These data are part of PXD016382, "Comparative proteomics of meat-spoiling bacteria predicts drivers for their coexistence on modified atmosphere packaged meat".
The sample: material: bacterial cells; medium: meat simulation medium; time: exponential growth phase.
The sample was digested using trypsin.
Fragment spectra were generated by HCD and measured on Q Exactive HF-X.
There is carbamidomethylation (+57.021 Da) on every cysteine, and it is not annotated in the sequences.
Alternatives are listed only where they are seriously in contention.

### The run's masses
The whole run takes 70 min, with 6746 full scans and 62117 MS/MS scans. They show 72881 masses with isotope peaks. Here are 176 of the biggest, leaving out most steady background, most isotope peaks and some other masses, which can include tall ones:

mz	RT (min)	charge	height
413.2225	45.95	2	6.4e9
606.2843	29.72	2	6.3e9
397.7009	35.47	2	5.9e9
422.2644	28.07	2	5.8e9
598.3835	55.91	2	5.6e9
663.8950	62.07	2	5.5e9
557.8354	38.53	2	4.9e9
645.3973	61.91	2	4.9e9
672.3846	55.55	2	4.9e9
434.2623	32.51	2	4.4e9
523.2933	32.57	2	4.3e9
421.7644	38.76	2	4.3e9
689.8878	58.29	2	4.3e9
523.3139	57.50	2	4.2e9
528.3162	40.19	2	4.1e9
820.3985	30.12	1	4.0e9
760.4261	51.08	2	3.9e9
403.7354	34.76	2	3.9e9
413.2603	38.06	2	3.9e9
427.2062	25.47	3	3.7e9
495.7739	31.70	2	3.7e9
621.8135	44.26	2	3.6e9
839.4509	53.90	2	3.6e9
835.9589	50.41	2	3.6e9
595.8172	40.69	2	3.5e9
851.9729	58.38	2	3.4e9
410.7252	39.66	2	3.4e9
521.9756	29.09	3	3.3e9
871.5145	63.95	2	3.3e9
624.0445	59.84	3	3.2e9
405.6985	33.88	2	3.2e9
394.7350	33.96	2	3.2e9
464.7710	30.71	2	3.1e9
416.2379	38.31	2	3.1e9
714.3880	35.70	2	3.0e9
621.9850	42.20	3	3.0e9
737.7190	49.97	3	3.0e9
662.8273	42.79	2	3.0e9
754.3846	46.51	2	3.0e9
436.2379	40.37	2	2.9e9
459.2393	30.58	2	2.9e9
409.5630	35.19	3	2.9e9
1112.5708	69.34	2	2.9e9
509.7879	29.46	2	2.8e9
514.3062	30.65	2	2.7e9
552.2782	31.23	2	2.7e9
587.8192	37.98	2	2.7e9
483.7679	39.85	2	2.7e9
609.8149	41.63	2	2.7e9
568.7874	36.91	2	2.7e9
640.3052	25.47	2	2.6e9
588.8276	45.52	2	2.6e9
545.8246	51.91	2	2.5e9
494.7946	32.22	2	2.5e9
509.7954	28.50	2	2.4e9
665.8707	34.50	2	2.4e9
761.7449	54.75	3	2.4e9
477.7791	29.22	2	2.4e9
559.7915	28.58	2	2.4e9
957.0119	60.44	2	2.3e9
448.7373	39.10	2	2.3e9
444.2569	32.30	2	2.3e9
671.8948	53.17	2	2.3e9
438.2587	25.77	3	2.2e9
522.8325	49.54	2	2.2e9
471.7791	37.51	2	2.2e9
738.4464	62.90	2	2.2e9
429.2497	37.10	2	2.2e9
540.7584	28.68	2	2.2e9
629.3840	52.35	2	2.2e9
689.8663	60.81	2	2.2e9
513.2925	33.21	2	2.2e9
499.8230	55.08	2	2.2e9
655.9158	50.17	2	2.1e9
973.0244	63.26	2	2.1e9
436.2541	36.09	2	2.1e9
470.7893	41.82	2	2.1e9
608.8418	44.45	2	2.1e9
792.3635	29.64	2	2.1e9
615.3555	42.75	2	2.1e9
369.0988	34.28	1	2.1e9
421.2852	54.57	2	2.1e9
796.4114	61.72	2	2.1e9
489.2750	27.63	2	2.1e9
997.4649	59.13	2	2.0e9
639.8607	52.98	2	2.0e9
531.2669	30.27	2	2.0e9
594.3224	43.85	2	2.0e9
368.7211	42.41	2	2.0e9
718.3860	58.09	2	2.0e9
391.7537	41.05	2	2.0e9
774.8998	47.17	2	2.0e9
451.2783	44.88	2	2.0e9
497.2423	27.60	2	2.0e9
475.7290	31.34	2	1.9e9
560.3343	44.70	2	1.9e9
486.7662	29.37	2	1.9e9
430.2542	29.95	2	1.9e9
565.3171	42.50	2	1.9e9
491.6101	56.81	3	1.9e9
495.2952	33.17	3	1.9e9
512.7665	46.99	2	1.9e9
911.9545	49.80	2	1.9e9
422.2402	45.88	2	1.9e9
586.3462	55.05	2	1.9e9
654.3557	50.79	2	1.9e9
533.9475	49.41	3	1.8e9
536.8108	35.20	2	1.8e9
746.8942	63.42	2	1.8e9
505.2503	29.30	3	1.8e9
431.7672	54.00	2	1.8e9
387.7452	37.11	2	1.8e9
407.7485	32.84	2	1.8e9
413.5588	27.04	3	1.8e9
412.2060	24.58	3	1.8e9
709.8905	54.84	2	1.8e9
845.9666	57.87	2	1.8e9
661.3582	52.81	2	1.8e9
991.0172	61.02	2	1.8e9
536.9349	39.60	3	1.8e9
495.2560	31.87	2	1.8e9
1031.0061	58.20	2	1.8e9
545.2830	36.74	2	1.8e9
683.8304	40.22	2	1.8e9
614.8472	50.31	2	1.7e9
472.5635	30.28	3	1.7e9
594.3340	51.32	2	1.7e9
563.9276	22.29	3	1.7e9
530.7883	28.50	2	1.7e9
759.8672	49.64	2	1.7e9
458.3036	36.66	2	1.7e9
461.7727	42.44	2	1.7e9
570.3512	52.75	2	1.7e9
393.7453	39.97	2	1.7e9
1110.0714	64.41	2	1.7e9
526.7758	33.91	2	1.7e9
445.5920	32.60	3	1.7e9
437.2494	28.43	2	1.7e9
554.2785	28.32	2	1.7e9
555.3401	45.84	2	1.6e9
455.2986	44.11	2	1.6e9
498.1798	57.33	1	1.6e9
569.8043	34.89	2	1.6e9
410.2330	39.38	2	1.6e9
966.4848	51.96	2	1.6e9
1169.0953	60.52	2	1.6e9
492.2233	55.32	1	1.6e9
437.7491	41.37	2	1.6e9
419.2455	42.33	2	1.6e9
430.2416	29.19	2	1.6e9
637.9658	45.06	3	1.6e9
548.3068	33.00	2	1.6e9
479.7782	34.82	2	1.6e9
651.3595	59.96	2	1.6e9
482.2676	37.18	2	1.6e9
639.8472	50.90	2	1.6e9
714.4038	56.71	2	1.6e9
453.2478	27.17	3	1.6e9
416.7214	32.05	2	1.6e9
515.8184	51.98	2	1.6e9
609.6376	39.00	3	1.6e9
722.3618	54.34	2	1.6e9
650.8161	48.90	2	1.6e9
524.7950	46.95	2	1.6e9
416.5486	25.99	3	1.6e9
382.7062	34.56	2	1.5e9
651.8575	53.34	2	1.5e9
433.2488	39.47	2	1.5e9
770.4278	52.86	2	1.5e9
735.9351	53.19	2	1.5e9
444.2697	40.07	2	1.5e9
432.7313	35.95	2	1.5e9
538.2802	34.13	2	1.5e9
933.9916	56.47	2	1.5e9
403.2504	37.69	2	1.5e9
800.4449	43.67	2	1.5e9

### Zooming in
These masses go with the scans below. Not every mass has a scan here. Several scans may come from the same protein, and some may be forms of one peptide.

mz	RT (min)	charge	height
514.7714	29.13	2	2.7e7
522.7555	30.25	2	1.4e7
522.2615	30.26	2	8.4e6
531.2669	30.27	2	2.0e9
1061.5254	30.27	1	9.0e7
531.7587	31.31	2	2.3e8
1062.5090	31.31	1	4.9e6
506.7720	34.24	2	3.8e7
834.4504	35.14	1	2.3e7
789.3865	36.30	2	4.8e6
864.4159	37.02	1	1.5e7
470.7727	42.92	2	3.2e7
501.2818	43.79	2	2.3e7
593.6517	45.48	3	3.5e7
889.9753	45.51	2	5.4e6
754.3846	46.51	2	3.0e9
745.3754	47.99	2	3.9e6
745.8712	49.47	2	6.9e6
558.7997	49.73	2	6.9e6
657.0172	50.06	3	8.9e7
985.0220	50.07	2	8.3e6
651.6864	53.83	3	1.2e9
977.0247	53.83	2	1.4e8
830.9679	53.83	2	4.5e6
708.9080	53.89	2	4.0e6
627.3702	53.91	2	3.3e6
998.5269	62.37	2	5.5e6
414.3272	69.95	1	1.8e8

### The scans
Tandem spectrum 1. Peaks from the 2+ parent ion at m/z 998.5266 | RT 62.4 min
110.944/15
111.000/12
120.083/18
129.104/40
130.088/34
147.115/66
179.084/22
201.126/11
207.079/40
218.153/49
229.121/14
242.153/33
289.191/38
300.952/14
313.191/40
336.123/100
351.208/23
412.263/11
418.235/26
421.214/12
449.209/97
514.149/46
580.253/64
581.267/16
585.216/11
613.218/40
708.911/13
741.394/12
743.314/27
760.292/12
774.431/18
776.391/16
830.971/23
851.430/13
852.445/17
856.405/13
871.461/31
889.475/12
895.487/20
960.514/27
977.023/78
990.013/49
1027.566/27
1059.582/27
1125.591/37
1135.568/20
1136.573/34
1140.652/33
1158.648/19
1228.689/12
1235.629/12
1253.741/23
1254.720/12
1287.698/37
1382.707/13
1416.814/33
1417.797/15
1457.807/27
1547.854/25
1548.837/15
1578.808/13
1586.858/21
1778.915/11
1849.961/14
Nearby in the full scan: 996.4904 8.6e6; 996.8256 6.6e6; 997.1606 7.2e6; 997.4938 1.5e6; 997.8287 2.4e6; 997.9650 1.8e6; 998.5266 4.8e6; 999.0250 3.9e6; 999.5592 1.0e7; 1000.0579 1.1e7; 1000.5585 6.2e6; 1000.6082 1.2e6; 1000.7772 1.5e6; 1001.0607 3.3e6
Candidate sequences:
* [Carbamyl]-YEIMYIIRPNIEEAAK: 0.90
Assignments:
| m/z | ion |
|---|---|
| 129.10 | y1-H2O+ |
| 130.09 | y1-NH3+ |
| 147.12 | y1+ |
| 179.08 | a1+ |
| 201.13 | y2-NH3+ |
| 207.08 | b1+ |
| 218.15 | y2+ |
| 289.19 | y3+ |
| 336.12 | b2+ |
| 418.24 | y4+ |
| 421.21 | a3+ |
| 449.21 | b3+ |
| 580.25 | b4+ |
| 708.91 | y12++ |
| 743.31 | b5+ |
| 774.43 | y13++ |
| 830.97 | y14++ |
| 856.41 | b6+ |
| 871.46 | y8+ |
| 895.49 | y15++ |
| 990.01 | precursor-NH3++ |
| 1027.57 | y9+ |
| 1125.59 | b8+ |
| 1140.65 | y10+ |
| 1253.74 | y11+ |
| 1416.81 | y12+ |
| 1547.85 | y13+ |
| 1578.81 | b12+ |
| 1778.92 | b14+ |

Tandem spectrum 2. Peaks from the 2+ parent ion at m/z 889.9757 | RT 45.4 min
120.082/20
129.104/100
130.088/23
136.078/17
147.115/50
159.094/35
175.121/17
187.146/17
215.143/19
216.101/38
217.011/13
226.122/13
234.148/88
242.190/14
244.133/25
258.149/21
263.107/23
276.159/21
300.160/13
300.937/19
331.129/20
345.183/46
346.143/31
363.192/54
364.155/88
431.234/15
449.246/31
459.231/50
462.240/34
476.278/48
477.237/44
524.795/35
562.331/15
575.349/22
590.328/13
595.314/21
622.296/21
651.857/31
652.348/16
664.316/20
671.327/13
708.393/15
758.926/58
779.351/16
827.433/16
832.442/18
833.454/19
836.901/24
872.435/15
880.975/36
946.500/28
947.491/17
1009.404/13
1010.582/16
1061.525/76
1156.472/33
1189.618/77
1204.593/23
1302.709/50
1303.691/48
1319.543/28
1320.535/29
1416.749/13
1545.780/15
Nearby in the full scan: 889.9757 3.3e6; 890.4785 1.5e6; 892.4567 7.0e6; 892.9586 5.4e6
Candidate sequences:
* FDTILKDNGAEVIESK: 0.99
Assignments:
| m/z | ion |
|---|---|
| 120.08 | immonium F |
| 129.10 | y1-H2O+ |
| 130.09 | y1-NH3+ |
| 147.12 | y1+ |
| 187.15 | TI-CO internal |
| 215.14 | TI internal |
| 234.15 | y2+ |
| 242.19 | LK internal |
| 244.13 | KD internal |
| 263.11 | b2+ |
| 300.16 | AEV internal |
| 345.18 | y3-H2O+ |
| 346.14 | b3-H2O+ |
| 363.19 | y3+ |
| 364.16 | b3+ |
| 449.25 | a4+ |
| 459.23 | b4-H2O+ |
| 476.28 | y4+ |
| 477.24 | b4+ |
| 562.33 | a5+ |
| 575.35 | y5+ |
| 590.33 | b5+ |
| 595.31 | y11++ |
| 651.86 | y12++ |
| 652.35 | b12++ |
| 708.39 | y13++ |
| 758.93 | y14++ |
| 832.44 | y8+ |
| 833.45 | b7+ |
| 880.98 | precursor-H2O++ |
| 946.50 | y9+ |
| 947.49 | b8+ |
| 1061.53 | y10+ |
| 1189.62 | y11+ |
| 1204.59 | b11+ |
| 1302.71 | y12+ |
| 1303.69 | b12+ |
| 1416.75 | b13+ |
| 1545.78 | b14+ |
Probable second peptide in the scan: NTDKYFDDDAMWEK (2+), giving b2+ 216.10, y2+ 276.16, b3+ 331.13, y3+ 462.24, b5+ 622.30, y5+ 664.32, y6+ 779.35, y8+ 1009.40, y9+ 1156.47, y10+ 1319.54

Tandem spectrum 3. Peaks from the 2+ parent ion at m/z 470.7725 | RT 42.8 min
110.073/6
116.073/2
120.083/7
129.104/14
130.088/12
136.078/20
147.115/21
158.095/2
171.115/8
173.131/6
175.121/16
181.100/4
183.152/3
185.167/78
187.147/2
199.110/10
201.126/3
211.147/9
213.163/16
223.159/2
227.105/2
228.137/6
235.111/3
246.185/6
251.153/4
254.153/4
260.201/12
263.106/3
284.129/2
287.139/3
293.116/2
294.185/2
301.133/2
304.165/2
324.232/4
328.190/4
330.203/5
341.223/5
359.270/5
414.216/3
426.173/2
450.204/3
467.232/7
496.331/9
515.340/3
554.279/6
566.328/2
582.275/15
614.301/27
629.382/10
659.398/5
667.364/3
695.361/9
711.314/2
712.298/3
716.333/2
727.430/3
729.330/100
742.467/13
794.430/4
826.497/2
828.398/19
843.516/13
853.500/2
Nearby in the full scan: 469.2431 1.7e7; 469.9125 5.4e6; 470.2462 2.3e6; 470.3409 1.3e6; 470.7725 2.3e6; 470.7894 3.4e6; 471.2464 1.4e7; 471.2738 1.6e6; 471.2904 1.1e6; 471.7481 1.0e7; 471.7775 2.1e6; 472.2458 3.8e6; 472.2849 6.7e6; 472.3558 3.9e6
Candidate sequences:
* [Glu->pyro-Glu]-EGIYHIVK: 0.70
Assignments:
| m/z | ion |
|---|---|
| 110.07 | immonium H |
| 129.10 | y1-H2O+ |
| 130.09 | y1-NH3+ |
| 136.08 | immonium Y |
| 147.12 | y1+ |
| 246.19 | y2+ |
| 254.15 | a3+ |
| 330.20 | y5++ |
| 359.27 | y3+ |
| 414.22 | IYH internal |
| 496.33 | y4+ |
| 554.28 | a5+ |
| 582.28 | b5+ |
| 659.40 | y5+ |
| 667.36 | a6+ |
| 695.36 | b6+ |
| 794.43 | b7+ |

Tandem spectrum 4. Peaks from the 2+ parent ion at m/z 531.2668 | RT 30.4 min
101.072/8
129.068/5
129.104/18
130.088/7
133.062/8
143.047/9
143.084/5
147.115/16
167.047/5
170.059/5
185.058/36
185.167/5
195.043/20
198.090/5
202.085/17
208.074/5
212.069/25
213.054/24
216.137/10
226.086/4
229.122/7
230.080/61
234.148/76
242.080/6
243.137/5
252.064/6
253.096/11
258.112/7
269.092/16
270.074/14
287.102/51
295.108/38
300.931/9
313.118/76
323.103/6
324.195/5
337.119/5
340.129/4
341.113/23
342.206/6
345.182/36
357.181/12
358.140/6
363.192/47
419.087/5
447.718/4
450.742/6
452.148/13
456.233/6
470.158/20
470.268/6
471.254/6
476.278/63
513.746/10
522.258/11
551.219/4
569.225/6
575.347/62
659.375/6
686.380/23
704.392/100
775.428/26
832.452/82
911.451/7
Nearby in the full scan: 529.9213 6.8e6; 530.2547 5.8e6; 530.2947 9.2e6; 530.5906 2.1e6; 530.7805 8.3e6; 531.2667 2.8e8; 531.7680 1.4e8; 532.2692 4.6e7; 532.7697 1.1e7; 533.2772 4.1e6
Relative to scan 2, this peptide measures about 717.42 Da lighter. The peaks in common include that scan's y1+, y2+, y3+, y4+, y5+ and y8+. Shifted by that mass: scan 2's b8+ to 230.08 (b2+ here).
Candidate sequences:
* DNGAEVIESK: 0.99
Assignments:
| m/z | ion |
|---|---|
| 101.07 | GA-CO internal |
| 129.07 | GA internal |
| 129.10 | y1-H2O+ |
| 130.09 | y1-NH3+ |
| 147.12 | y1+ |
| 202.09 | a2+ |
| 212.07 | b2-H2O+ |
| 213.05 | b2-NH3+ |
| 216.14 | y2-H2O+ |
| 229.12 | EV internal |
| 230.08 | b2+ |
| 234.15 | y2+ |
| 243.14 | IE internal |
| 258.11 | GAE internal |
| 269.09 | b3-H2O+ |
| 270.07 | b3-NH3+ |
| 287.10 | b3+ |
| 324.20 | EVI-H2O internal |
| 340.13 | b4-H2O+ |
| 341.11 | b4-NH3+ |
| 342.21 | EVI internal |
| 345.18 | y3-H2O+ |
| 357.18 | GAEV internal |
| 358.14 | b4+ |
| 363.19 | y3+ |
| 470.16 | b5-NH3+ |
| 471.25 | EVIE internal |
| 476.28 | y4+ |
| 522.26 | precursor-H2O++ |
| 569.23 | b6-NH3+ |
| 575.35 | y5+ |
| 686.38 | y6-H2O+ |
| 704.39 | y6+ |
| 775.43 | y7+ |
| 832.45 | y8+ |

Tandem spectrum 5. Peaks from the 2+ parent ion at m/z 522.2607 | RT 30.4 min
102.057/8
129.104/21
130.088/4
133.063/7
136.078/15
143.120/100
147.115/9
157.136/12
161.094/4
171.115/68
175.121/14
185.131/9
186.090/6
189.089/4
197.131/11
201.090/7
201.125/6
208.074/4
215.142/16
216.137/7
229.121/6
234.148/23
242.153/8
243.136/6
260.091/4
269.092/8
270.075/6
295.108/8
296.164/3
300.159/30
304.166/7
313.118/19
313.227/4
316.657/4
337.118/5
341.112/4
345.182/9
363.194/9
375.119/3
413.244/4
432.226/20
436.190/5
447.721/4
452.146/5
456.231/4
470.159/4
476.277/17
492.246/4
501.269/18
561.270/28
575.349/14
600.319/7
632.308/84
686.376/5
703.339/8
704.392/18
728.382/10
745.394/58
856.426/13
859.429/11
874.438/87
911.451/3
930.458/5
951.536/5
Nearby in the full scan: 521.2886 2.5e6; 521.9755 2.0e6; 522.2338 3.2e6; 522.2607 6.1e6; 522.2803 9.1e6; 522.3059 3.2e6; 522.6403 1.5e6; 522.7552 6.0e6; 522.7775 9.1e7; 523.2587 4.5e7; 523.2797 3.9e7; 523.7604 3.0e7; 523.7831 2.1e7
Candidate sequences:
* D[Dehydrated]NGAEVIESK: 0.35
Assignments:
| m/z | ion |
|---|---|
| 102.06 | immonium E |
| 129.10 | y1-H2O+ |
| 130.09 | y1-NH3+ |
| 147.12 | y1+ |
| 216.14 | y2-H2O+ |
| 234.15 | y2+ |
| 269.09 | b3+ |
| 345.18 | y3-H2O+ |
| 363.19 | y3+ |
| 452.15 | b5-NH3+ |
| 476.28 | y4+ |
| 575.35 | y5+ |
| 686.38 | y6-H2O+ |
| 704.39 | y6+ |

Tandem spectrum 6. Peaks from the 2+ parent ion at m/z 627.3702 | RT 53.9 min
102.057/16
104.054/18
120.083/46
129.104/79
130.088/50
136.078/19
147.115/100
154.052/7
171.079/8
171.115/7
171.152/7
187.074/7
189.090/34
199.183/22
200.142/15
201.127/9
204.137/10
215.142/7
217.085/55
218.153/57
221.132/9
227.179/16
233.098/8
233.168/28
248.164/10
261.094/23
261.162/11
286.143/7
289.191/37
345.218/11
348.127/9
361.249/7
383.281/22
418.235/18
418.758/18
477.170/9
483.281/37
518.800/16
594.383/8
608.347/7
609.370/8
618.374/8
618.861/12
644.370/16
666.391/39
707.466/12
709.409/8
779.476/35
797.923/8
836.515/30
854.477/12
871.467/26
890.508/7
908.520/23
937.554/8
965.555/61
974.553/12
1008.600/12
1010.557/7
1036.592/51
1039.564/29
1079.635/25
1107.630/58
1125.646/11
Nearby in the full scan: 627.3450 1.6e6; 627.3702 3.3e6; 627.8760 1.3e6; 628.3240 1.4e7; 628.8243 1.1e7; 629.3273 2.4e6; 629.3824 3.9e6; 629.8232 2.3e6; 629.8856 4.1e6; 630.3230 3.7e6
Against scan 1, this peptide measures about 742.31 Da lighter. The peaks in common include that scan's y1+, y2+, y3+, y4+ and y8+. Shifted by that mass: that scan's b8+ to 383.28 (b3+ here), b12+ to 836.52 (b7+ here), b14+ to 1036.59 (b9+ here).
Candidate sequences:
* IIRPNIEEAAK: 0.99
Assignments:
| m/z | ion |
|---|---|
| 102.06 | immonium E |
| 129.10 | y1-H2O+ |
| 130.09 | y1-NH3+ |
| 147.12 | y1+ |
| 199.18 | a2+ |
| 200.14 | y2-H2O+ |
| 201.13 | y2-NH3+ |
| 218.15 | y2+ |
| 227.18 | b2+ |
| 289.19 | y3+ |
| 383.28 | b3+ |
| 418.24 | y4+ |
| 418.76 | b7++ |
| 483.28 | b8++ |
| 518.80 | b9++ |
| 594.38 | b5+ |
| 618.86 | precursor-NH3++ |
| 707.47 | b6+ |
| 836.52 | b7+ |
| 871.47 | y8+ |
| 937.55 | a8+ |
| 965.56 | b8+ |
| 1008.60 | a9+ |
| 1036.59 | b9+ |
| 1079.64 | a10+ |
| 1107.63 | b10+ |

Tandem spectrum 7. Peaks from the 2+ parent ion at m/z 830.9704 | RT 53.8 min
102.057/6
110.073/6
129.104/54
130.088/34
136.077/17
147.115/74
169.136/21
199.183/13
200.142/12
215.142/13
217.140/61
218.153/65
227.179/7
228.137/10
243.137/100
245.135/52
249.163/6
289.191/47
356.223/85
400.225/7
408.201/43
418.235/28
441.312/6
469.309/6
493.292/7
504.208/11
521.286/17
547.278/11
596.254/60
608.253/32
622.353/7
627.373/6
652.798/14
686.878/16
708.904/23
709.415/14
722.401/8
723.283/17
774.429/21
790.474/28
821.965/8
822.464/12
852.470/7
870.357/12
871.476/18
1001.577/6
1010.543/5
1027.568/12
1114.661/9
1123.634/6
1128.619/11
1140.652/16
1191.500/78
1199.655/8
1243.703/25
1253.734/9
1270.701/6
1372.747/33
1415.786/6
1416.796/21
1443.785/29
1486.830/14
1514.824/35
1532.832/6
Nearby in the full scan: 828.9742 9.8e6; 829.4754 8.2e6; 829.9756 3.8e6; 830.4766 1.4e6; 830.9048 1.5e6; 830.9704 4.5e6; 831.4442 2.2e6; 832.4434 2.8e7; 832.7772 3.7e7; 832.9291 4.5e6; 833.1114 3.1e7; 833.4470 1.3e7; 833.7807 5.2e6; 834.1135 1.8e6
Compared with scan 6, the neutral mass is about 407.20 Da heavier. The peaks in common include scan 6's y1+, y2+, y3+ and y4+. Shifted by that mass, divided by the ion's charge: scan 6's b3+ to 790.47 (b6+ here), b5+ to 1001.58 (b8+ here), b6+ to 1114.66 (b9+ here), b7+ to 1243.70 (b10+ here), b7++ to 622.35 (b10++ here).
Candidate sequences:
* IMYIIRPNIEEAAK: 0.99
Assignments:
| m/z | ion |
|---|---|
| 102.06 | immonium E |
| 129.10 | y1-H2O+ |
| 130.09 | y1-NH3+ |
| 136.08 | immonium Y |
| 147.12 | y1+ |
| 199.18 | II-CO internal |
| 200.14 | y2-H2O+ |
| 215.14 | IE-CO internal |
| 217.14 | a2+ |
| 218.15 | y2+ |
| 227.18 | II internal |
| 228.14 | NI internal |
| 243.14 | IE internal |
| 245.14 | b2+ |
| 289.19 | y3+ |
| 400.23 | y4-H2O+ |
| 408.20 | b3+ |
| 418.24 | y4+ |
| 493.29 | a4+ |
| 521.29 | b4+ |
| 547.28 | y5+ |
| 622.35 | b10++ |
| 627.37 | y11++ |
| 686.88 | b11++ |
| 708.90 | y12++ |
| 722.40 | b12++ |
| 774.43 | y13++ |
| 790.47 | b6+ |
| 821.97 | precursor-H2O++ |
| 822.46 | precursor-NH3++ |
| 1001.58 | b8+ |
| 1010.54 | y9-NH3+ |
| 1027.57 | y9+ |
| 1114.66 | b9+ |
| 1123.63 | y10-NH3+ |
| 1140.65 | y10+ |
| 1243.70 | b10+ |
| 1253.73 | y11+ |
| 1372.75 | b11+ |
| 1415.79 | a12+ |
| 1416.80 | y12+ |
| 1443.79 | b12+ |
| 1486.83 | a13+ |
| 1514.82 | b13+ |

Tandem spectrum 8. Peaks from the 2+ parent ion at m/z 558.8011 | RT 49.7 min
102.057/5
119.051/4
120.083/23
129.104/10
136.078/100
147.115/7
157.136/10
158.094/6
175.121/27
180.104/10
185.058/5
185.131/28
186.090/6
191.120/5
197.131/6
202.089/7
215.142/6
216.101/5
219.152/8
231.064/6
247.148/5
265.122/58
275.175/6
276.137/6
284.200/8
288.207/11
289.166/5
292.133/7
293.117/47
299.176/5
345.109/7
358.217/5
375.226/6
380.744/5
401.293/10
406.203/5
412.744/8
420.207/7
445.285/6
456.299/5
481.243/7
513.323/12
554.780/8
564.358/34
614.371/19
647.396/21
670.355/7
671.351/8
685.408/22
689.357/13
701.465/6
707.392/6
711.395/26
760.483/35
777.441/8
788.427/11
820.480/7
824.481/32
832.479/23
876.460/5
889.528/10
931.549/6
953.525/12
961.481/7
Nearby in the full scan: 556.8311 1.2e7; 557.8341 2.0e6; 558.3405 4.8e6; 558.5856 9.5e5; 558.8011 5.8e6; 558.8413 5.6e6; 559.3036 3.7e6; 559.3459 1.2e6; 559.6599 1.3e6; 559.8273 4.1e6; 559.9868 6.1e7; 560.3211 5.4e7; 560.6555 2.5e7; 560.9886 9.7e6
Candidate sequences:
* YEIM[Oxidation]YIIR: 0.99
Assignments:
| m/z | ion |
|---|---|
| 102.06 | immonium E |
| 136.08 | immonium Y |
| 158.09 | y1-NH3+ |
| 175.12 | y1+ |
| 265.12 | a2+ |
| 288.21 | y2+ |
| 293.12 | b2+ |
| 380.74 | y6-CH4SO++ |
| 401.29 | y3+ |
| 406.20 | b3+ |
| 412.74 | y6++ |
| 564.36 | y4+ |
| 647.40 | y5-CH4SO+ |
| 711.40 | y5+ |
| 760.48 | y6-CH4SO+ |
| 824.48 | y6+ |
| 889.53 | y7-CH4SO+ |
| 953.53 | y7+ |

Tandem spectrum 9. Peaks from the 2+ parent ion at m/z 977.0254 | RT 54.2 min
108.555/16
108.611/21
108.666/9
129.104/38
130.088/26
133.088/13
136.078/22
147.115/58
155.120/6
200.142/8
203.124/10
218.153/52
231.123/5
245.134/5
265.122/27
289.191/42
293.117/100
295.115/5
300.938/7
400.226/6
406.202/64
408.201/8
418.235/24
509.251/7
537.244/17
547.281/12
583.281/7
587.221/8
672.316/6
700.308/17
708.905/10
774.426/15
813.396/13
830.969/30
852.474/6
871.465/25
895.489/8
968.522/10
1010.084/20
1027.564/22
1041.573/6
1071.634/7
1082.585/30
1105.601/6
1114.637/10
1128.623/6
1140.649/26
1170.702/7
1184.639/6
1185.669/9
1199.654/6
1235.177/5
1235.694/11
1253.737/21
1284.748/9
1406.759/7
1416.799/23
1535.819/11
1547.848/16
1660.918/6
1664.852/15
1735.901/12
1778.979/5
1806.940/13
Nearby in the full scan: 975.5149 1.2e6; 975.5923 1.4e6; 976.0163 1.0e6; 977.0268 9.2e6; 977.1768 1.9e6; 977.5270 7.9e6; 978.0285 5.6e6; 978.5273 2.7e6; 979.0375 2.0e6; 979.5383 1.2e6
Compared with scan 1, the neutral mass is about 43.00 Da lighter. Shared peaks include that scan's y10+, y11+, y12+, y12++, y13+, y13++, y14++ and y15++. Shifted by that mass: scan 1's b2+ to 293.12, b3+ to 406.20, b4+ to 537.24, b5+ to 700.31, b6+ to 813.40.
Candidate sequences:
* YEIMYIIRPNIEEAAK: 0.99
Assignments:
| m/z | ion |
|---|---|
| 129.10 | y1-H2O+ |
| 130.09 | y1-NH3+ |
| 136.08 | immonium Y |
| 147.12 | y1+ |
| 200.14 | y2-H2O+ |
| 218.15 | y2+ |
| 245.13 | IM internal |
| 265.12 | a2+ |
| 289.19 | y3+ |
| 293.12 | b2+ |
| 295.12 | MY internal |
| 400.23 | y4-H2O+ |
| 406.20 | b3+ |
| 408.20 | IMY internal |
| 418.24 | y4+ |
| 509.25 | a4+ |
| 537.24 | b4+ |
| 547.28 | y5+ |
| 583.28 | PNIEE internal |
| 672.32 | a5+ |
| 700.31 | b5+ |
| 708.91 | y12++ |
| 774.43 | y13++ |
| 813.40 | b6+ |
| 830.97 | y14++ |
| 871.47 | y8+ |
| 895.49 | y15++ |
| 968.52 | precursor-NH3++ |
| 1027.56 | y9+ |
| 1082.59 | b8+ |
| 1140.65 | y10+ |
| 1253.74 | y11+ |
| 1406.76 | b11+ |
| 1416.80 | y12+ |
| 1535.82 | b12+ |
| 1547.85 | y13+ |
| 1660.92 | y14+ |
| 1664.85 | b13+ |
| 1735.90 | b14+ |
| 1806.94 | b15+ |

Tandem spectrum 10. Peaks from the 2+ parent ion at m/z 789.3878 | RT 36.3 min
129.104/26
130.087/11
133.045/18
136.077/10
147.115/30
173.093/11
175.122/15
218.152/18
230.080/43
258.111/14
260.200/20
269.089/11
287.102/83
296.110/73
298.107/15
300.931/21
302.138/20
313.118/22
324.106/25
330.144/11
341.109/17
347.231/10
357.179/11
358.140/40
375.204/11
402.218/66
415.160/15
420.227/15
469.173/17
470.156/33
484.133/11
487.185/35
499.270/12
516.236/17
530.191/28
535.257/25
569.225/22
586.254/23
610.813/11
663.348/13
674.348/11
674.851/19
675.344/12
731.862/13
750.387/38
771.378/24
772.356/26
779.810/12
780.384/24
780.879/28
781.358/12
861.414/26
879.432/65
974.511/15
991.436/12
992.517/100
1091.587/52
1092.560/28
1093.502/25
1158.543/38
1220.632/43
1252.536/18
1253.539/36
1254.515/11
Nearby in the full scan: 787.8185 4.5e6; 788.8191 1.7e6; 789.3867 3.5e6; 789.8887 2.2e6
Against scan 4, this peptide measures about 516.24 Da heavier. Recurring here: scan 4's b2+, b3+, b4+ and y1+. Moved by the same mass: that scan's y2+ to 750.39 (y6+ here), y3+ to 879.43 (y7+ here), y4+ to 992.52 (y8+ here), y5+ to 1091.59 (y9+ here), y6+ to 1220.63 (y10+ here).
Candidate sequences:
* DNGAEVIESKDW[Oxidation]AK: 0.90
Assignments:
| m/z | ion |
|---|---|
| 129.10 | y1-H2O+ |
| 130.09 | y1-NH3+ |
| 147.12 | y1+ |
| 218.15 | y2+ |
| 230.08 | b2+ |
| 258.11 | GAE internal |
| 269.09 | b3-H2O+ |
| 287.10 | b3+ |
| 330.14 | a4+ |
| 341.11 | b4-NH3+ |
| 357.18 | GAEV internal |
| 358.14 | b4+ |
| 402.22 | y3-H2O+ |
| 420.23 | y3+ |
| 469.17 | b5-H2O+ |
| 470.16 | b5-NH3+ |
| 487.19 | b5+ |
| 535.26 | y4+ |
| 569.23 | b6-NH3+ |
| 586.25 | b6+ |
| 610.81 | y10++ |
| 663.35 | y5+ |
| 674.85 | y12++ |
| 750.39 | y6+ |
| 780.38 | precursor-H2O++ |
| 780.88 | precursor-NH3++ |
| 861.41 | y7-H2O+ |
| 879.43 | y7+ |
| 974.51 | y8-H2O+ |
| 992.52 | y8+ |
| 1091.59 | y9+ |
| 1158.54 | b11+ |
| 1220.63 | y10+ |

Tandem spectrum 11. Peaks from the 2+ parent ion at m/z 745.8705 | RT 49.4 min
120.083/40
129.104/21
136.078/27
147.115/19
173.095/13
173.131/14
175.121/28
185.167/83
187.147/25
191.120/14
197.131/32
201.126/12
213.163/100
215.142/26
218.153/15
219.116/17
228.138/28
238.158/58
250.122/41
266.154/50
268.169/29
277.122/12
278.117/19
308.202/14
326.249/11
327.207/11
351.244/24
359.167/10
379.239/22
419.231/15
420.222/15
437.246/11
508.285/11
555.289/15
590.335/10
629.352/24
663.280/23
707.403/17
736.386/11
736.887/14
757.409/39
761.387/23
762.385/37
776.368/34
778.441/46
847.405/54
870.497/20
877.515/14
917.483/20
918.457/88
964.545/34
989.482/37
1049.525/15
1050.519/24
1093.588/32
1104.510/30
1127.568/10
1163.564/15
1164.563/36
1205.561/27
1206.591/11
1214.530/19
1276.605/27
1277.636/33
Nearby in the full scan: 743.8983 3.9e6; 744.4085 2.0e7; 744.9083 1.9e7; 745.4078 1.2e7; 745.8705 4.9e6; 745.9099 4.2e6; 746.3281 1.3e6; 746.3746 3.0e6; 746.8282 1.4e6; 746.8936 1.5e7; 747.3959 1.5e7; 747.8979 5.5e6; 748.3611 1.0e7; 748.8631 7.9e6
Candidate sequences:
* LTATDAAAIN[Ammonia-loss]EFDR: 0.70
Assignments:
| m/z | ion |
|---|---|
| 120.08 | immonium F |
| 175.12 | y1+ |
| 187.15 | a2+ |
| 197.13 | b2-H2O+ |
| 215.14 | b2+ |
| 268.17 | b3-H2O+ |
| 327.21 | AAAI internal |
| 555.29 | b6-H2O+ |
| 663.28 | y5+ |
| 776.37 | y6+ |
| 847.41 | y7+ |
| 989.48 | y9+ |
| 1104.51 | y10+ |
| 1205.56 | y11+ |
| 1276.61 | y12+ |

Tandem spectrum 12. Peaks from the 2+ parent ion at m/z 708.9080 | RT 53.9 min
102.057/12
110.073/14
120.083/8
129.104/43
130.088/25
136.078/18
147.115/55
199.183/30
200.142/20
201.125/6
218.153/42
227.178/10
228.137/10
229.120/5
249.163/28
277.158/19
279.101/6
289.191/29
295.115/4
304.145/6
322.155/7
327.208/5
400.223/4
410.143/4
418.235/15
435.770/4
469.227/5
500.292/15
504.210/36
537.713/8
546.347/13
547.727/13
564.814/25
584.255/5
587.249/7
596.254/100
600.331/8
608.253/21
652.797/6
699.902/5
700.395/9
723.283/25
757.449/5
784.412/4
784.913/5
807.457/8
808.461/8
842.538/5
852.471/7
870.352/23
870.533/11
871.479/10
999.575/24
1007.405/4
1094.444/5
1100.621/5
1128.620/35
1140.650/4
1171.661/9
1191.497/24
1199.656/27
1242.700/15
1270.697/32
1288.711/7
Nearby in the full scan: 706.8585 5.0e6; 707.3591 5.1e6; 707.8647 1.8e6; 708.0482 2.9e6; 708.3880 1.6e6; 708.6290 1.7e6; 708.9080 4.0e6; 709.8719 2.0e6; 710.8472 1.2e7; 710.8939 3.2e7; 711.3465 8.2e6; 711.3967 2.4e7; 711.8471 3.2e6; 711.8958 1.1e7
Relative to scan 6, the neutral mass is about 163.08 Da heavier. Shared peaks include scan 6's y1+, y2+, y3+ and y4+. Moved by the same mass, divided by the ion's charge: scan 6's b3+ to 546.35 (b4+ here), b5+ to 757.45 (b6+ here), b6+ to 870.53 (b7+ here), b7+ to 999.58 (b8+ here), b7++ to 500.29 (b8++ here).
Candidate sequences:
* YIIRPNIEEAAK: 0.99
Assignments:
| m/z | ion |
|---|---|
| 102.06 | immonium E |
| 129.10 | y1-H2O+ |
| 130.09 | y1-NH3+ |
| 136.08 | immonium Y |
| 147.12 | y1+ |
| 199.18 | II-CO internal |
| 200.14 | y2-H2O+ |
| 201.13 | y2-NH3+ |
| 218.15 | y2+ |
| 227.18 | II internal |
| 228.14 | NI internal |
| 249.16 | a2+ |
| 277.16 | b2+ |
| 289.19 | y3+ |
| 400.22 | y4-H2O+ |
| 418.24 | y4+ |
| 435.77 | b7++ |
| 500.29 | b8++ |
| 546.35 | b4+ |
| 564.81 | b9++ |
| 600.33 | b10++ |
| 699.90 | precursor-H2O++ |
| 700.40 | precursor-NH3++ |
| 757.45 | b6+ |
| 842.54 | a7+ |
| 870.53 | b7+ |
| 999.58 | b8+ |
| 1100.62 | a9+ |
| 1128.62 | b9+ |
| 1140.65 | y10+ |
| 1171.66 | a10+ |
| 1199.66 | b10+ |
| 1242.70 | a11+ |
| 1270.70 | b11+ |

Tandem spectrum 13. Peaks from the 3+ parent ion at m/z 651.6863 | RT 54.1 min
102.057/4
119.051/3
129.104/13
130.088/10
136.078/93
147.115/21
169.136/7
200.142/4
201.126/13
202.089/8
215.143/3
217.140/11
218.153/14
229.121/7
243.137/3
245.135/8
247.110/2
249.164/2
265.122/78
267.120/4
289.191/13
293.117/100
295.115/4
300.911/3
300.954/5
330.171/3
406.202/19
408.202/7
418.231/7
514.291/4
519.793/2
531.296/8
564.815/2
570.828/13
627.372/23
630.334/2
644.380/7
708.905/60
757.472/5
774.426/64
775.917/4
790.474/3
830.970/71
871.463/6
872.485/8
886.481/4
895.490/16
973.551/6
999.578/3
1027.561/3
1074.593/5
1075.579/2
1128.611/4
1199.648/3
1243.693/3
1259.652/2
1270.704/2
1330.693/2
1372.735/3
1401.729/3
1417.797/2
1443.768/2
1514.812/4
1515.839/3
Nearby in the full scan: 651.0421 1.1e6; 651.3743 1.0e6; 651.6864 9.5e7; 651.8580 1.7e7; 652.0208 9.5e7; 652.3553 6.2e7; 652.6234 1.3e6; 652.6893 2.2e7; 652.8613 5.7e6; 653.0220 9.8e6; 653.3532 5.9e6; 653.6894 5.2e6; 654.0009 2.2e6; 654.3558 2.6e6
The same neutral mass as scan 9, in a different charge state and at about the same time. Recurring here: that scan's y3+, y4+, y8+, y9+, y12++, y13++, y14++ and y15++.
Candidate sequences:
* YEIMYIIRPNIEEAAK: 0.99
Assignments:
| m/z | ion |
|---|---|
| 102.06 | immonium E |
| 129.10 | y1-H2O+ |
| 130.09 | y1-NH3+ |
| 136.08 | immonium Y |
| 147.12 | y1+ |
| 200.14 | y2-H2O+ |
| 201.13 | y2-NH3+ |
| 215.14 | EI-CO internal |
| 217.14 | IM-CO internal |
| 218.15 | y2+ |
| 243.14 | EI internal |
| 245.14 | IM internal |
| 265.12 | a2+ |
| 267.12 | MY-CO internal |
| 289.19 | y3+ |
| 293.12 | b2+ |
| 295.12 | MY internal |
| 406.20 | b3+ |
| 408.20 | IMY internal |
| 418.23 | y4+ |
| 514.29 | y9++ |
| 570.83 | y10++ |
| 627.37 | y11++ |
| 708.91 | y12++ |
| 774.43 | y13++ |
| 830.97 | y14++ |
| 871.46 | y8+ |
| 886.48 | y15-H2O++ |
| 895.49 | y15++ |
| 1027.56 | y9+ |
Probable second peptide in the scan: DLTTDLIINER (2+), giving b2+ 229.12, b3+ 330.17, y4+ 531.30, y5+ 644.38, y9+ 1074.59

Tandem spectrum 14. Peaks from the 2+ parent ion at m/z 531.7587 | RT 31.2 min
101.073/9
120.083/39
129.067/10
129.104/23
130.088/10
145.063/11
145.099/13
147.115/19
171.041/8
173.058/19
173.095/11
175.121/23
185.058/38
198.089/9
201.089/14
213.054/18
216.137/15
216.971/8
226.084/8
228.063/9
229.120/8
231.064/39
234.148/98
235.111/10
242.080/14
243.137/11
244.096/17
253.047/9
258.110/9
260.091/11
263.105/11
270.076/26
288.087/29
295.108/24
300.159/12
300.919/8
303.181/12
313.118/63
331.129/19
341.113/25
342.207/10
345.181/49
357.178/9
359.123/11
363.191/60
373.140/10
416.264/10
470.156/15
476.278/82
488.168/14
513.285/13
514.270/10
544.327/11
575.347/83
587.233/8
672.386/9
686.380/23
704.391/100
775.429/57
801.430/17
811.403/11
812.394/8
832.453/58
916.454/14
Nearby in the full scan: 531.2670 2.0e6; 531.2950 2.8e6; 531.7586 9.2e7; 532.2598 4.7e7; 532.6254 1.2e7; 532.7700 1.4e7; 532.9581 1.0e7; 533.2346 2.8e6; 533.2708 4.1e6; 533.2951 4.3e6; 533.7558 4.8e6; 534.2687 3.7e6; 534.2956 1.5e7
Compared with scan 4, the neutral mass is about 0.98 Da heavier. The peaks in common include that scan's y1+, y2+, y3+, y4+, y5+, y6+, y7+ and y8+. Moved by the same mass: scan 4's b2+ to 231.06, b3+ to 288.09, b4+ to 359.12.
Candidate sequences:
* DN[Deamidated]GAEVIESK: 0.95
Assignments:
| m/z | ion |
|---|---|
| 101.07 | GA-CO internal |
| 129.07 | GA internal |
| 129.10 | y1-H2O+ |
| 130.09 | y1-NH3+ |
| 145.06 | N[Deamidated]G-CO internal |
| 147.12 | y1+ |
| 173.06 | N[Deamidated]G internal |
| 173.10 | AE-CO internal |
| 201.09 | AE internal |
| 213.05 | b2-H2O+ |
| 216.14 | y2-H2O+ |
| 229.12 | EV internal |
| 231.06 | b2+ |
| 234.15 | y2+ |
| 243.14 | IE internal |
| 244.10 | N[Deamidated]GA internal |
| 258.11 | GAE internal |
| 260.09 | a3+ |
| 270.08 | b3-H2O+ |
| 288.09 | b3+ |
| 300.16 | AEV internal |
| 331.13 | a4+ |
| 341.11 | b4-H2O+ |
| 342.21 | EVI internal |
| 345.18 | y3-H2O+ |
| 357.18 | GAEV internal |
| 359.12 | b4+ |
| 363.19 | y3+ |
| 373.14 | N[Deamidated]GAE internal |
| 470.16 | b5-H2O+ |
| 476.28 | y4+ |
| 488.17 | b5+ |
| 575.35 | y5+ |
| 587.23 | b6+ |
| 686.38 | y6-H2O+ |
| 704.39 | y6+ |
| 775.43 | y7+ |
| 832.45 | y8+ |

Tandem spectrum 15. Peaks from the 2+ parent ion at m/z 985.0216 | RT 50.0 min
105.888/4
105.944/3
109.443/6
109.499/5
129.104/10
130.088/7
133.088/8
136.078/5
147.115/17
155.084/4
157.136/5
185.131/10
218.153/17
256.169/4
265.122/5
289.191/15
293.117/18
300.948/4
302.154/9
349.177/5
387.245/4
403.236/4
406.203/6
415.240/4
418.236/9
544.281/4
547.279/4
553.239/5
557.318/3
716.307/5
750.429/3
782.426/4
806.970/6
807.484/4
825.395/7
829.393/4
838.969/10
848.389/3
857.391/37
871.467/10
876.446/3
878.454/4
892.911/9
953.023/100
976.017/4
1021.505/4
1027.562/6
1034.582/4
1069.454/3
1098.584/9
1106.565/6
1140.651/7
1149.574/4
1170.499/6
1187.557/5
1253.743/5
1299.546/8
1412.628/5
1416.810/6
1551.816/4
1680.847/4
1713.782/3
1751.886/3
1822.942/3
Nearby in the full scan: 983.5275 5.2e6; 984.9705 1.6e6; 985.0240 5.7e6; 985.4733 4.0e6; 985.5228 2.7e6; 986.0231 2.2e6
Compared with scan 13, the neutral mass is about 15.99 Da heavier. The peaks in common include that scan's b2+, b3+, y1+, y2+, y3+, y4+, y8+ and y9+. Shifted by that mass, divided by the ion's charge: scan 13's y13++ to 782.43, y14++ to 838.97.
Candidate sequences:
* YEIM[Oxidation]YIIRPNIEEAAK: 0.99
Assignments:
| m/z | ion |
|---|---|
| 129.10 | y1-H2O+ |
| 130.09 | y1-NH3+ |
| 136.08 | immonium Y |
| 147.12 | y1+ |
| 218.15 | y2+ |
| 265.12 | a2+ |
| 289.19 | y3+ |
| 293.12 | b2+ |
| 406.20 | b3+ |
| 418.24 | y4+ |
| 547.28 | y5+ |
| 553.24 | b4+ |
| 716.31 | b5+ |
| 750.43 | y13-CH4SO++ |
| 782.43 | y13++ |
| 806.97 | y14-CH4SO++ |
| 829.39 | b6+ |
| 838.97 | y14++ |
| 871.47 | y8+ |
| 876.45 | b14++ |
| 953.02 | precursor-CH4SO++ |
| 976.02 | precursor-H2O++ |
| 1027.56 | y9+ |
| 1034.58 | b8-CH4SO+ |
| 1098.58 | b8+ |
| 1140.65 | y10+ |
| 1253.74 | y11+ |
| 1416.81 | y12+ |
| 1551.82 | b12+ |
| 1680.85 | b13+ |
| 1751.89 | b14+ |
| 1822.94 | b15+ |

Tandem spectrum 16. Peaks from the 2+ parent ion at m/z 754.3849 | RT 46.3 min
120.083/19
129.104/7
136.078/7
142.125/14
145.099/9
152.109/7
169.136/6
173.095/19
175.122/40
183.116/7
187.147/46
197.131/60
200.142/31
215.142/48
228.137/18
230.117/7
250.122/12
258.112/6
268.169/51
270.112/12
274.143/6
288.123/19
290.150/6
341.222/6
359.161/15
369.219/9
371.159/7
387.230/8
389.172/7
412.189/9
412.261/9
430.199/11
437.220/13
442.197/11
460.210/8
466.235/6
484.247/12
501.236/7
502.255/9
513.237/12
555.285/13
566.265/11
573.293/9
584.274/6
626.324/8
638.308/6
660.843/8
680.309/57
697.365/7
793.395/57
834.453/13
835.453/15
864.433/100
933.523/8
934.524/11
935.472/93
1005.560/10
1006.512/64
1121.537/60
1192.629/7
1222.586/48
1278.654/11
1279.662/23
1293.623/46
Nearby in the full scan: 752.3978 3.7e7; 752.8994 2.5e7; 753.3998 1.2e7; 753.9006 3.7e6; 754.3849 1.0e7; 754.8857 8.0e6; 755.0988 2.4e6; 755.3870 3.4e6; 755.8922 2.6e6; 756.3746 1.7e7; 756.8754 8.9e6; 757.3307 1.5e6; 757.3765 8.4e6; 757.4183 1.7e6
Candidate sequences:
* LTATDAAAINEFDR: 0.99
Assignments:
| m/z | ion |
|---|---|
| 120.08 | immonium F |
| 145.10 | TA-CO internal |
| 173.10 | TA internal |
| 175.12 | y1+ |
| 187.15 | a2+ |
| 197.13 | b2-H2O+ |
| 200.14 | IN-CO internal |
| 215.14 | b2+ |
| 228.14 | IN internal |
| 258.11 | DAA internal |
| 268.17 | b3-H2O+ |
| 270.11 | ATD-H2O internal |
| 274.14 | TAT internal |
| 288.12 | ATD internal |
| 290.15 | y2+ |
| 359.16 | ATDA internal |
| 369.22 | b4-H2O+ |
| 387.23 | b4+ |
| 389.17 | TATD internal |
| 437.22 | y3+ |
| 484.25 | b5-H2O+ |
| 502.26 | b5+ |
| 555.29 | b6-H2O+ |
| 566.27 | y4+ |
| 573.29 | b6+ |
| 626.32 | b7-H2O+ |
| 638.31 | y12-H2O++ |
| 680.31 | y5+ |
| 697.37 | b8-H2O+ |
| 793.40 | y6+ |
| 864.43 | y7+ |
| 935.47 | y8+ |
| 1006.51 | y9+ |
| 1121.54 | y10+ |
| 1222.59 | y11+ |
| 1293.62 | y12+ |

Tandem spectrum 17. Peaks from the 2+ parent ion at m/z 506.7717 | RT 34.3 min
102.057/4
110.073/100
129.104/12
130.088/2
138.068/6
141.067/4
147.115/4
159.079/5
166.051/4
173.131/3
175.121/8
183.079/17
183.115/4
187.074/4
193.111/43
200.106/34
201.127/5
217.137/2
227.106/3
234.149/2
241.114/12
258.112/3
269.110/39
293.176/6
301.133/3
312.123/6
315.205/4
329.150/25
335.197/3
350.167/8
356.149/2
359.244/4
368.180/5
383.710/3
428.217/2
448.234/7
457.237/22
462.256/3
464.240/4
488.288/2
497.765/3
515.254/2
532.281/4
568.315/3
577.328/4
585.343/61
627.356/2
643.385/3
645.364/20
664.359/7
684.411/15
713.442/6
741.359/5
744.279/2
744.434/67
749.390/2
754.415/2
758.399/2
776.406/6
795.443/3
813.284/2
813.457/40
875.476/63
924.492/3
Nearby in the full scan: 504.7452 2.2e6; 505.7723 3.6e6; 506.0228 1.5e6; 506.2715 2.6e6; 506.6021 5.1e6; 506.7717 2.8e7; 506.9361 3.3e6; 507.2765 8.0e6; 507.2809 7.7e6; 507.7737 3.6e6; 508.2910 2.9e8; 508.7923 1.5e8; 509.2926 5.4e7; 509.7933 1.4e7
Candidate sequences:
* HMVIREEV: 0.99
Assignments:
| m/z | ion |
|---|---|
| 102.06 | immonium E |
| 110.07 | immonium H |
| 241.11 | a2+ |
| 269.11 | b2+ |
| 350.17 | b3-H2O+ |
| 368.18 | b3+ |
| 383.71 | b6++ |
| 448.23 | b7++ |
| 497.77 | precursor-H2O++ |
| 515.25 | y4-NH3+ |
| 532.28 | y4+ |
| 627.36 | y5-H2O+ |
| 645.36 | y5+ |
| 744.43 | y6+ |
| 749.39 | b6-NH3+ |
| 875.48 | y7+ |
Probable second peptide in the scan: GEAKPEELSIETSK (3+), giving y1+ 147.12, b2+ 187.07, y2+ 234.15, b3+ 258.11, y3+ 335.20, y4+ 464.24, y5+ 577.33, y6+ 664.36

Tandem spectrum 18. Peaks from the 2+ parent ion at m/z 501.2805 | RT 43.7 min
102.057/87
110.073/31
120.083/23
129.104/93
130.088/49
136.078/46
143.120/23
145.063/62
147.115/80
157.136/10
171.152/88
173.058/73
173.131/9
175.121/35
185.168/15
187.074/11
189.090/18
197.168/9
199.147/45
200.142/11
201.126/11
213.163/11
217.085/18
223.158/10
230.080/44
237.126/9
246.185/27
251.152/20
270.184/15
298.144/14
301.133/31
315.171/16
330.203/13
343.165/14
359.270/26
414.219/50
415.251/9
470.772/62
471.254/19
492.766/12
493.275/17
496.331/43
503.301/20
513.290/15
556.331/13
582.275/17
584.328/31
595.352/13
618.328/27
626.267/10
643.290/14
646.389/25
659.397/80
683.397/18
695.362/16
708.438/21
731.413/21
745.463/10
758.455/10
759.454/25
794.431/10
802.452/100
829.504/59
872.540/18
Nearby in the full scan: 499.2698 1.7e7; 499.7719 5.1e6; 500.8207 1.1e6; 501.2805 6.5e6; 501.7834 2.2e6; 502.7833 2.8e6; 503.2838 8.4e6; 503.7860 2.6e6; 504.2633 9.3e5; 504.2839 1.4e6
Candidate sequences:
* [Carbamyl]-EGIYHIVK: 0.90
Assignments:
| m/z | ion |
|---|---|
| 102.06 | immonium E |
| 110.07 | immonium H |
| 129.10 | y1-H2O+ |
| 130.09 | y1-NH3+ |
| 136.08 | immonium Y |
| 145.06 | a1+ |
| 147.12 | y1+ |
| 173.06 | b1+ |
| 230.08 | b2+ |
| 246.19 | y2+ |
| 315.17 | a3+ |
| 330.20 | y5++ |
| 343.17 | b3+ |
| 359.27 | y3+ |
| 414.22 | IYH internal |
| 415.25 | y7++ |
| 492.77 | precursor-NH3++ |
| 496.33 | y4+ |
| 513.29 | YHIV internal |
| 643.29 | b5+ |
| 659.40 | y5+ |
| 829.50 | y7+ |

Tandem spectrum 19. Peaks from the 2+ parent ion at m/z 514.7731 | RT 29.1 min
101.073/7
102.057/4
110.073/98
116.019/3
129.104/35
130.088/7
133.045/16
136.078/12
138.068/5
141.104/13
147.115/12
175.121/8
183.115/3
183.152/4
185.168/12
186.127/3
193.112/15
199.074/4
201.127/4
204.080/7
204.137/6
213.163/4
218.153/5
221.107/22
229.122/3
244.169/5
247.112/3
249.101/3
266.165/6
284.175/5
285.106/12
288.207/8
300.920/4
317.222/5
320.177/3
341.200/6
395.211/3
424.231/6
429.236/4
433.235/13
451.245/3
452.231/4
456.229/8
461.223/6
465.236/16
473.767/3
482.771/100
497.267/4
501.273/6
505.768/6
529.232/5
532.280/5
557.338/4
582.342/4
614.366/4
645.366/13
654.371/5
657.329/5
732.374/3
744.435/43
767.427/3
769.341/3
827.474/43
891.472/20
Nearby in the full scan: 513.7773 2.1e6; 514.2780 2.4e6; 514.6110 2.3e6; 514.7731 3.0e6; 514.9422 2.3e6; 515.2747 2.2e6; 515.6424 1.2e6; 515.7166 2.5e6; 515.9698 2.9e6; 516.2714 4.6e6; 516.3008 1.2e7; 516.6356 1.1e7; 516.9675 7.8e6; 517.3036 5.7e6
Against scan 17, the neutral mass is about 16.00 Da heavier. Recurring here: scan 17's y4+, y5+ and y6+. Shifted by that mass, divided by the ion's charge: that scan's b2+ to 285.11, b7++ to 456.23, y7+ to 891.47.
Candidate sequences:
* HM[Oxidation]VIREEV: 0.99
Assignments:
| m/z | ion |
|---|---|
| 102.06 | immonium E |
| 110.07 | immonium H |
| 221.11 | b2-CH4SO+ |
| 229.12 | y2-H2O+ |
| 285.11 | b2+ |
| 320.18 | b3-CH4SO+ |
| 456.23 | b7++ |
| 482.77 | precursor-CH4SO++ |
| 505.77 | precursor-H2O++ |
| 532.28 | y4+ |
| 645.37 | y5+ |
| 744.44 | y6+ |
| 827.47 | y7-CH4SO+ |
| 891.47 | y7+ |

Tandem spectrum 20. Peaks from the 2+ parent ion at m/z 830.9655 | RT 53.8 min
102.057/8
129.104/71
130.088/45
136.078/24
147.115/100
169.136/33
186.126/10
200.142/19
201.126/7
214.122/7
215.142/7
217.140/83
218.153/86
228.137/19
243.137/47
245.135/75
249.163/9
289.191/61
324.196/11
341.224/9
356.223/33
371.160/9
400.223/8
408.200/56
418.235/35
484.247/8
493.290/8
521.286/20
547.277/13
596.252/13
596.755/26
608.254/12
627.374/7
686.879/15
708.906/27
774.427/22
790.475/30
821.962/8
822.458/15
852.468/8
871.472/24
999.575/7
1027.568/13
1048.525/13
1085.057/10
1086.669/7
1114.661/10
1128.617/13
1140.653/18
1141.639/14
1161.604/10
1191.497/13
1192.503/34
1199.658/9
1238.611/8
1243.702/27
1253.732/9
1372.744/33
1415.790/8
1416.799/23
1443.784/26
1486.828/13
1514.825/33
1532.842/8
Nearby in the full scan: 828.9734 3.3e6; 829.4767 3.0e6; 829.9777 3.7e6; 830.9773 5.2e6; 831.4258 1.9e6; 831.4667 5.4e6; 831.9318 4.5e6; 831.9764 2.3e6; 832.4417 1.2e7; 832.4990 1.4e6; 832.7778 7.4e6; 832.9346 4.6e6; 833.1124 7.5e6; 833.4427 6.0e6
The same precursor as scan 7 and at about the same time. The peaks in common include scan 7's y5+, y9+, y10+, y11+, y11++, y12+, y12++ and y13++.
Candidate sequences:
* IMYIIRPNIEEAAK: 0.99
Assignments:
| m/z | ion |
|---|---|
| 102.06 | immonium E |
| 129.10 | y1-H2O+ |
| 130.09 | y1-NH3+ |
| 136.08 | immonium Y |
| 147.12 | y1+ |
| 200.14 | y2-H2O+ |
| 201.13 | y2-NH3+ |
| 215.14 | IE-CO internal |
| 217.14 | a2+ |
| 218.15 | y2+ |
| 228.14 | NI internal |
| 243.14 | IE internal |
| 245.14 | b2+ |
| 289.19 | y3+ |
| 400.22 | y4-H2O+ |
| 408.20 | b3+ |
| 418.24 | y4+ |
| 493.29 | a4+ |
| 521.29 | b4+ |
| 547.28 | y5+ |
| 627.37 | y11++ |
| 686.88 | b11++ |
| 708.91 | y12++ |
| 774.43 | y13++ |
| 790.48 | b6+ |
| 821.96 | precursor-H2O++ |
| 822.46 | precursor-NH3++ |
| 871.47 | y8+ |
| 1027.57 | y9+ |
| 1086.67 | a9+ |
| 1114.66 | b9+ |
| 1140.65 | y10+ |
| 1243.70 | b10+ |
| 1253.73 | y11+ |
| 1372.74 | b11+ |
| 1415.79 | a12+ |
| 1416.80 | y12+ |
| 1443.78 | b12+ |
| 1486.83 | a13+ |
| 1514.83 | b13+ |

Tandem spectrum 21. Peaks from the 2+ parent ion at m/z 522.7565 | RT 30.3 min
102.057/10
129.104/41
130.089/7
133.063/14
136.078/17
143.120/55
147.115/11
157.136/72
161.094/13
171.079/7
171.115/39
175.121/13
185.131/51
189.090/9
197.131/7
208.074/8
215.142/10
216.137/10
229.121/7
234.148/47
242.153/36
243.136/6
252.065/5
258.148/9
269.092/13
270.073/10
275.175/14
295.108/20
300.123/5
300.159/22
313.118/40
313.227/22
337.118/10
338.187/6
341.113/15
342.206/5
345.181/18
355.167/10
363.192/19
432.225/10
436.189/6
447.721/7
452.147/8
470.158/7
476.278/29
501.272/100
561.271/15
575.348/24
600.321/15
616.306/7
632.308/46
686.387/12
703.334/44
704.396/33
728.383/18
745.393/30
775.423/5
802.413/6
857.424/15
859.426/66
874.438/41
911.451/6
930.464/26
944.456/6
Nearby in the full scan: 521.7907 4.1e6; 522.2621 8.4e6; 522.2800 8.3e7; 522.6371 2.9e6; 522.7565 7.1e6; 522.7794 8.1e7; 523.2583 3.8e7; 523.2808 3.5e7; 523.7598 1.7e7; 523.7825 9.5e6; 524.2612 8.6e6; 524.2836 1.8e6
Against scan 4, this peptide measures about 17.02 Da lighter. Shared peaks include scan 4's y1+, y2+, y3+, y4+, y5+, y6+ and y7+. Moved by the same mass: scan 4's b3+ to 270.07, b4+ to 341.11.
Candidate sequences:
* DN[Ammonia-loss]GAEVIESK: 0.70
Assignments:
| m/z | ion |
|---|---|
| 102.06 | immonium E |
| 129.10 | y1-H2O+ |
| 130.09 | y1-NH3+ |
| 147.12 | y1+ |
| 216.14 | y2-H2O+ |
| 234.15 | y2+ |
| 252.07 | b3-H2O+ |
| 270.07 | b3+ |
| 313.12 | a4+ |
| 341.11 | b4+ |
| 345.18 | y3-H2O+ |
| 363.19 | y3+ |
| 452.15 | b5-H2O+ |
| 470.16 | b5+ |
| 476.28 | y4+ |
| 575.35 | y5+ |
| 686.39 | y6-H2O+ |
| 704.40 | y6+ |
| 775.42 | y7+ |
| 911.45 | y9-H2O+ |

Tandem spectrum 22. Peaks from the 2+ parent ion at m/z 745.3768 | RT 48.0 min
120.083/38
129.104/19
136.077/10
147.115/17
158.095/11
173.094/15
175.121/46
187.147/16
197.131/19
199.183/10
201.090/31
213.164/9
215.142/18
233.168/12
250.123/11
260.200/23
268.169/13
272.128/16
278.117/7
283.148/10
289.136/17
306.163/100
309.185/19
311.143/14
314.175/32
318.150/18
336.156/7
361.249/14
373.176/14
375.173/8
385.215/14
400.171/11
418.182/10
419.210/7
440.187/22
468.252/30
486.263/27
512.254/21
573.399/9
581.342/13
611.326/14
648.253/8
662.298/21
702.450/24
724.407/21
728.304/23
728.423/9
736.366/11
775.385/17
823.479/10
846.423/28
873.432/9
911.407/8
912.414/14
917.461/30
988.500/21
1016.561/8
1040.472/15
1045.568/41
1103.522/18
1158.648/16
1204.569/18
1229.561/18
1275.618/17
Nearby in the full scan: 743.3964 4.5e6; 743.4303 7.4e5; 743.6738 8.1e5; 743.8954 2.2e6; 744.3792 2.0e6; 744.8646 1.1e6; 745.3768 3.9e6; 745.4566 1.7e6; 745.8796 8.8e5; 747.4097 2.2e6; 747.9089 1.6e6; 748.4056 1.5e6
Relative to scan 16, this peptide measures about 18.02 Da lighter. Recurring here: that scan's b2+ and y1+. Shifted by that mass: that scan's y3+ to 419.21, y5+ to 662.30, y6+ to 775.39, y7+ to 846.42, y8+ to 917.46.
Candidate sequences:
* LTATDAAAINEFD[Dehydrated]R: 0.85
Assignments:
| m/z | ion |
|---|---|
| 120.08 | immonium F |
| 158.10 | y1-NH3+ |
| 175.12 | y1+ |
| 187.15 | a2+ |
| 197.13 | b2-H2O+ |
| 215.14 | b2+ |
| 268.17 | b3-H2O+ |
| 419.21 | y3+ |
| 662.30 | y5+ |
| 736.37 | precursor-H2O++ |
| 775.39 | y6+ |
| 846.42 | y7+ |
| 917.46 | y8+ |
| 988.50 | y9+ |
| 1103.52 | y10+ |
| 1204.57 | y11+ |
| 1275.62 | y12+ |

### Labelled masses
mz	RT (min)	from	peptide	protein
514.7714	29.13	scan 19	HM[Oxidation]VIREEV	rpsF
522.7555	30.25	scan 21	DN[Ammonia-loss]GAEVIESK (uncertain)	rpsF, if the peptide is right
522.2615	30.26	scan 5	D[Dehydrated]NGAEVIESK (only a guess)	rpsF, if the peptide is right
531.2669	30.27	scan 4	DNGAEVIESK	rpsF
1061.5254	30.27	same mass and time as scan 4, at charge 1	DNGAEVIESK	rpsF
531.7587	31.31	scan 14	DN[Deamidated]GAEVIESK	rpsF
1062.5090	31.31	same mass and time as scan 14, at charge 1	DN[Deamidated]GAEVIESK	rpsF
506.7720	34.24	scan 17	HMVIREEV	rpsF
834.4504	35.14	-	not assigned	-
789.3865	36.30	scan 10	DNGAEVIESKDW[Oxidation]AK	rpsF
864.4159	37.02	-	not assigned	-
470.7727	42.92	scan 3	[Glu->pyro-Glu]-EGIYHIVK (uncertain)	rpsF, if the peptide is right
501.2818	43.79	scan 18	[Carbamyl]-EGIYHIVK	rpsF
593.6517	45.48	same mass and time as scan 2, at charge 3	FDTILKDNGAEVIESK	rpsF
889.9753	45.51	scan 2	FDTILKDNGAEVIESK	rpsF
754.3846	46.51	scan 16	LTATDAAAINEFDR	rpsF
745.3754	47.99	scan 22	LTATDAAAINEFD[Dehydrated]R	rpsF
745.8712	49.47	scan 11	LTATDAAAIN[Ammonia-loss]EFDR (uncertain)	rpsF, if the peptide is right
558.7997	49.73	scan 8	YEIM[Oxidation]YIIR	rpsF
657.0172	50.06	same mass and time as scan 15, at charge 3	YEIM[Oxidation]YIIRPNIEEAAK	rpsF
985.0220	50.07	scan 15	YEIM[Oxidation]YIIRPNIEEAAK	rpsF
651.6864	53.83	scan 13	YEIMYIIRPNIEEAAK	rpsF
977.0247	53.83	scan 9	YEIMYIIRPNIEEAAK	rpsF
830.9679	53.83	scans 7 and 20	IMYIIRPNIEEAAK	rpsF
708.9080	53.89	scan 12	YIIRPNIEEAAK	rpsF
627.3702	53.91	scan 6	IIRPNIEEAAK	rpsF
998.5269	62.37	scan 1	[Carbamyl]-YEIMYIIRPNIEEAAK	rpsF
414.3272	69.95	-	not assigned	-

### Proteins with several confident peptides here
- Scans 1, 2, 4, 6, 7, 8, 9, 10, 12, 13, 14, 15, 16, 17, 18, 19, 20 and 22: 11 peptides of Small ribosomal subunit protein bS6 (rpsF, A0A2R8A4M3). These scans cover residues 7-22, 29-48, 60-81 and 92-99 of its 99 residues. Scans 3, 5, 11 and 21 may belong here too.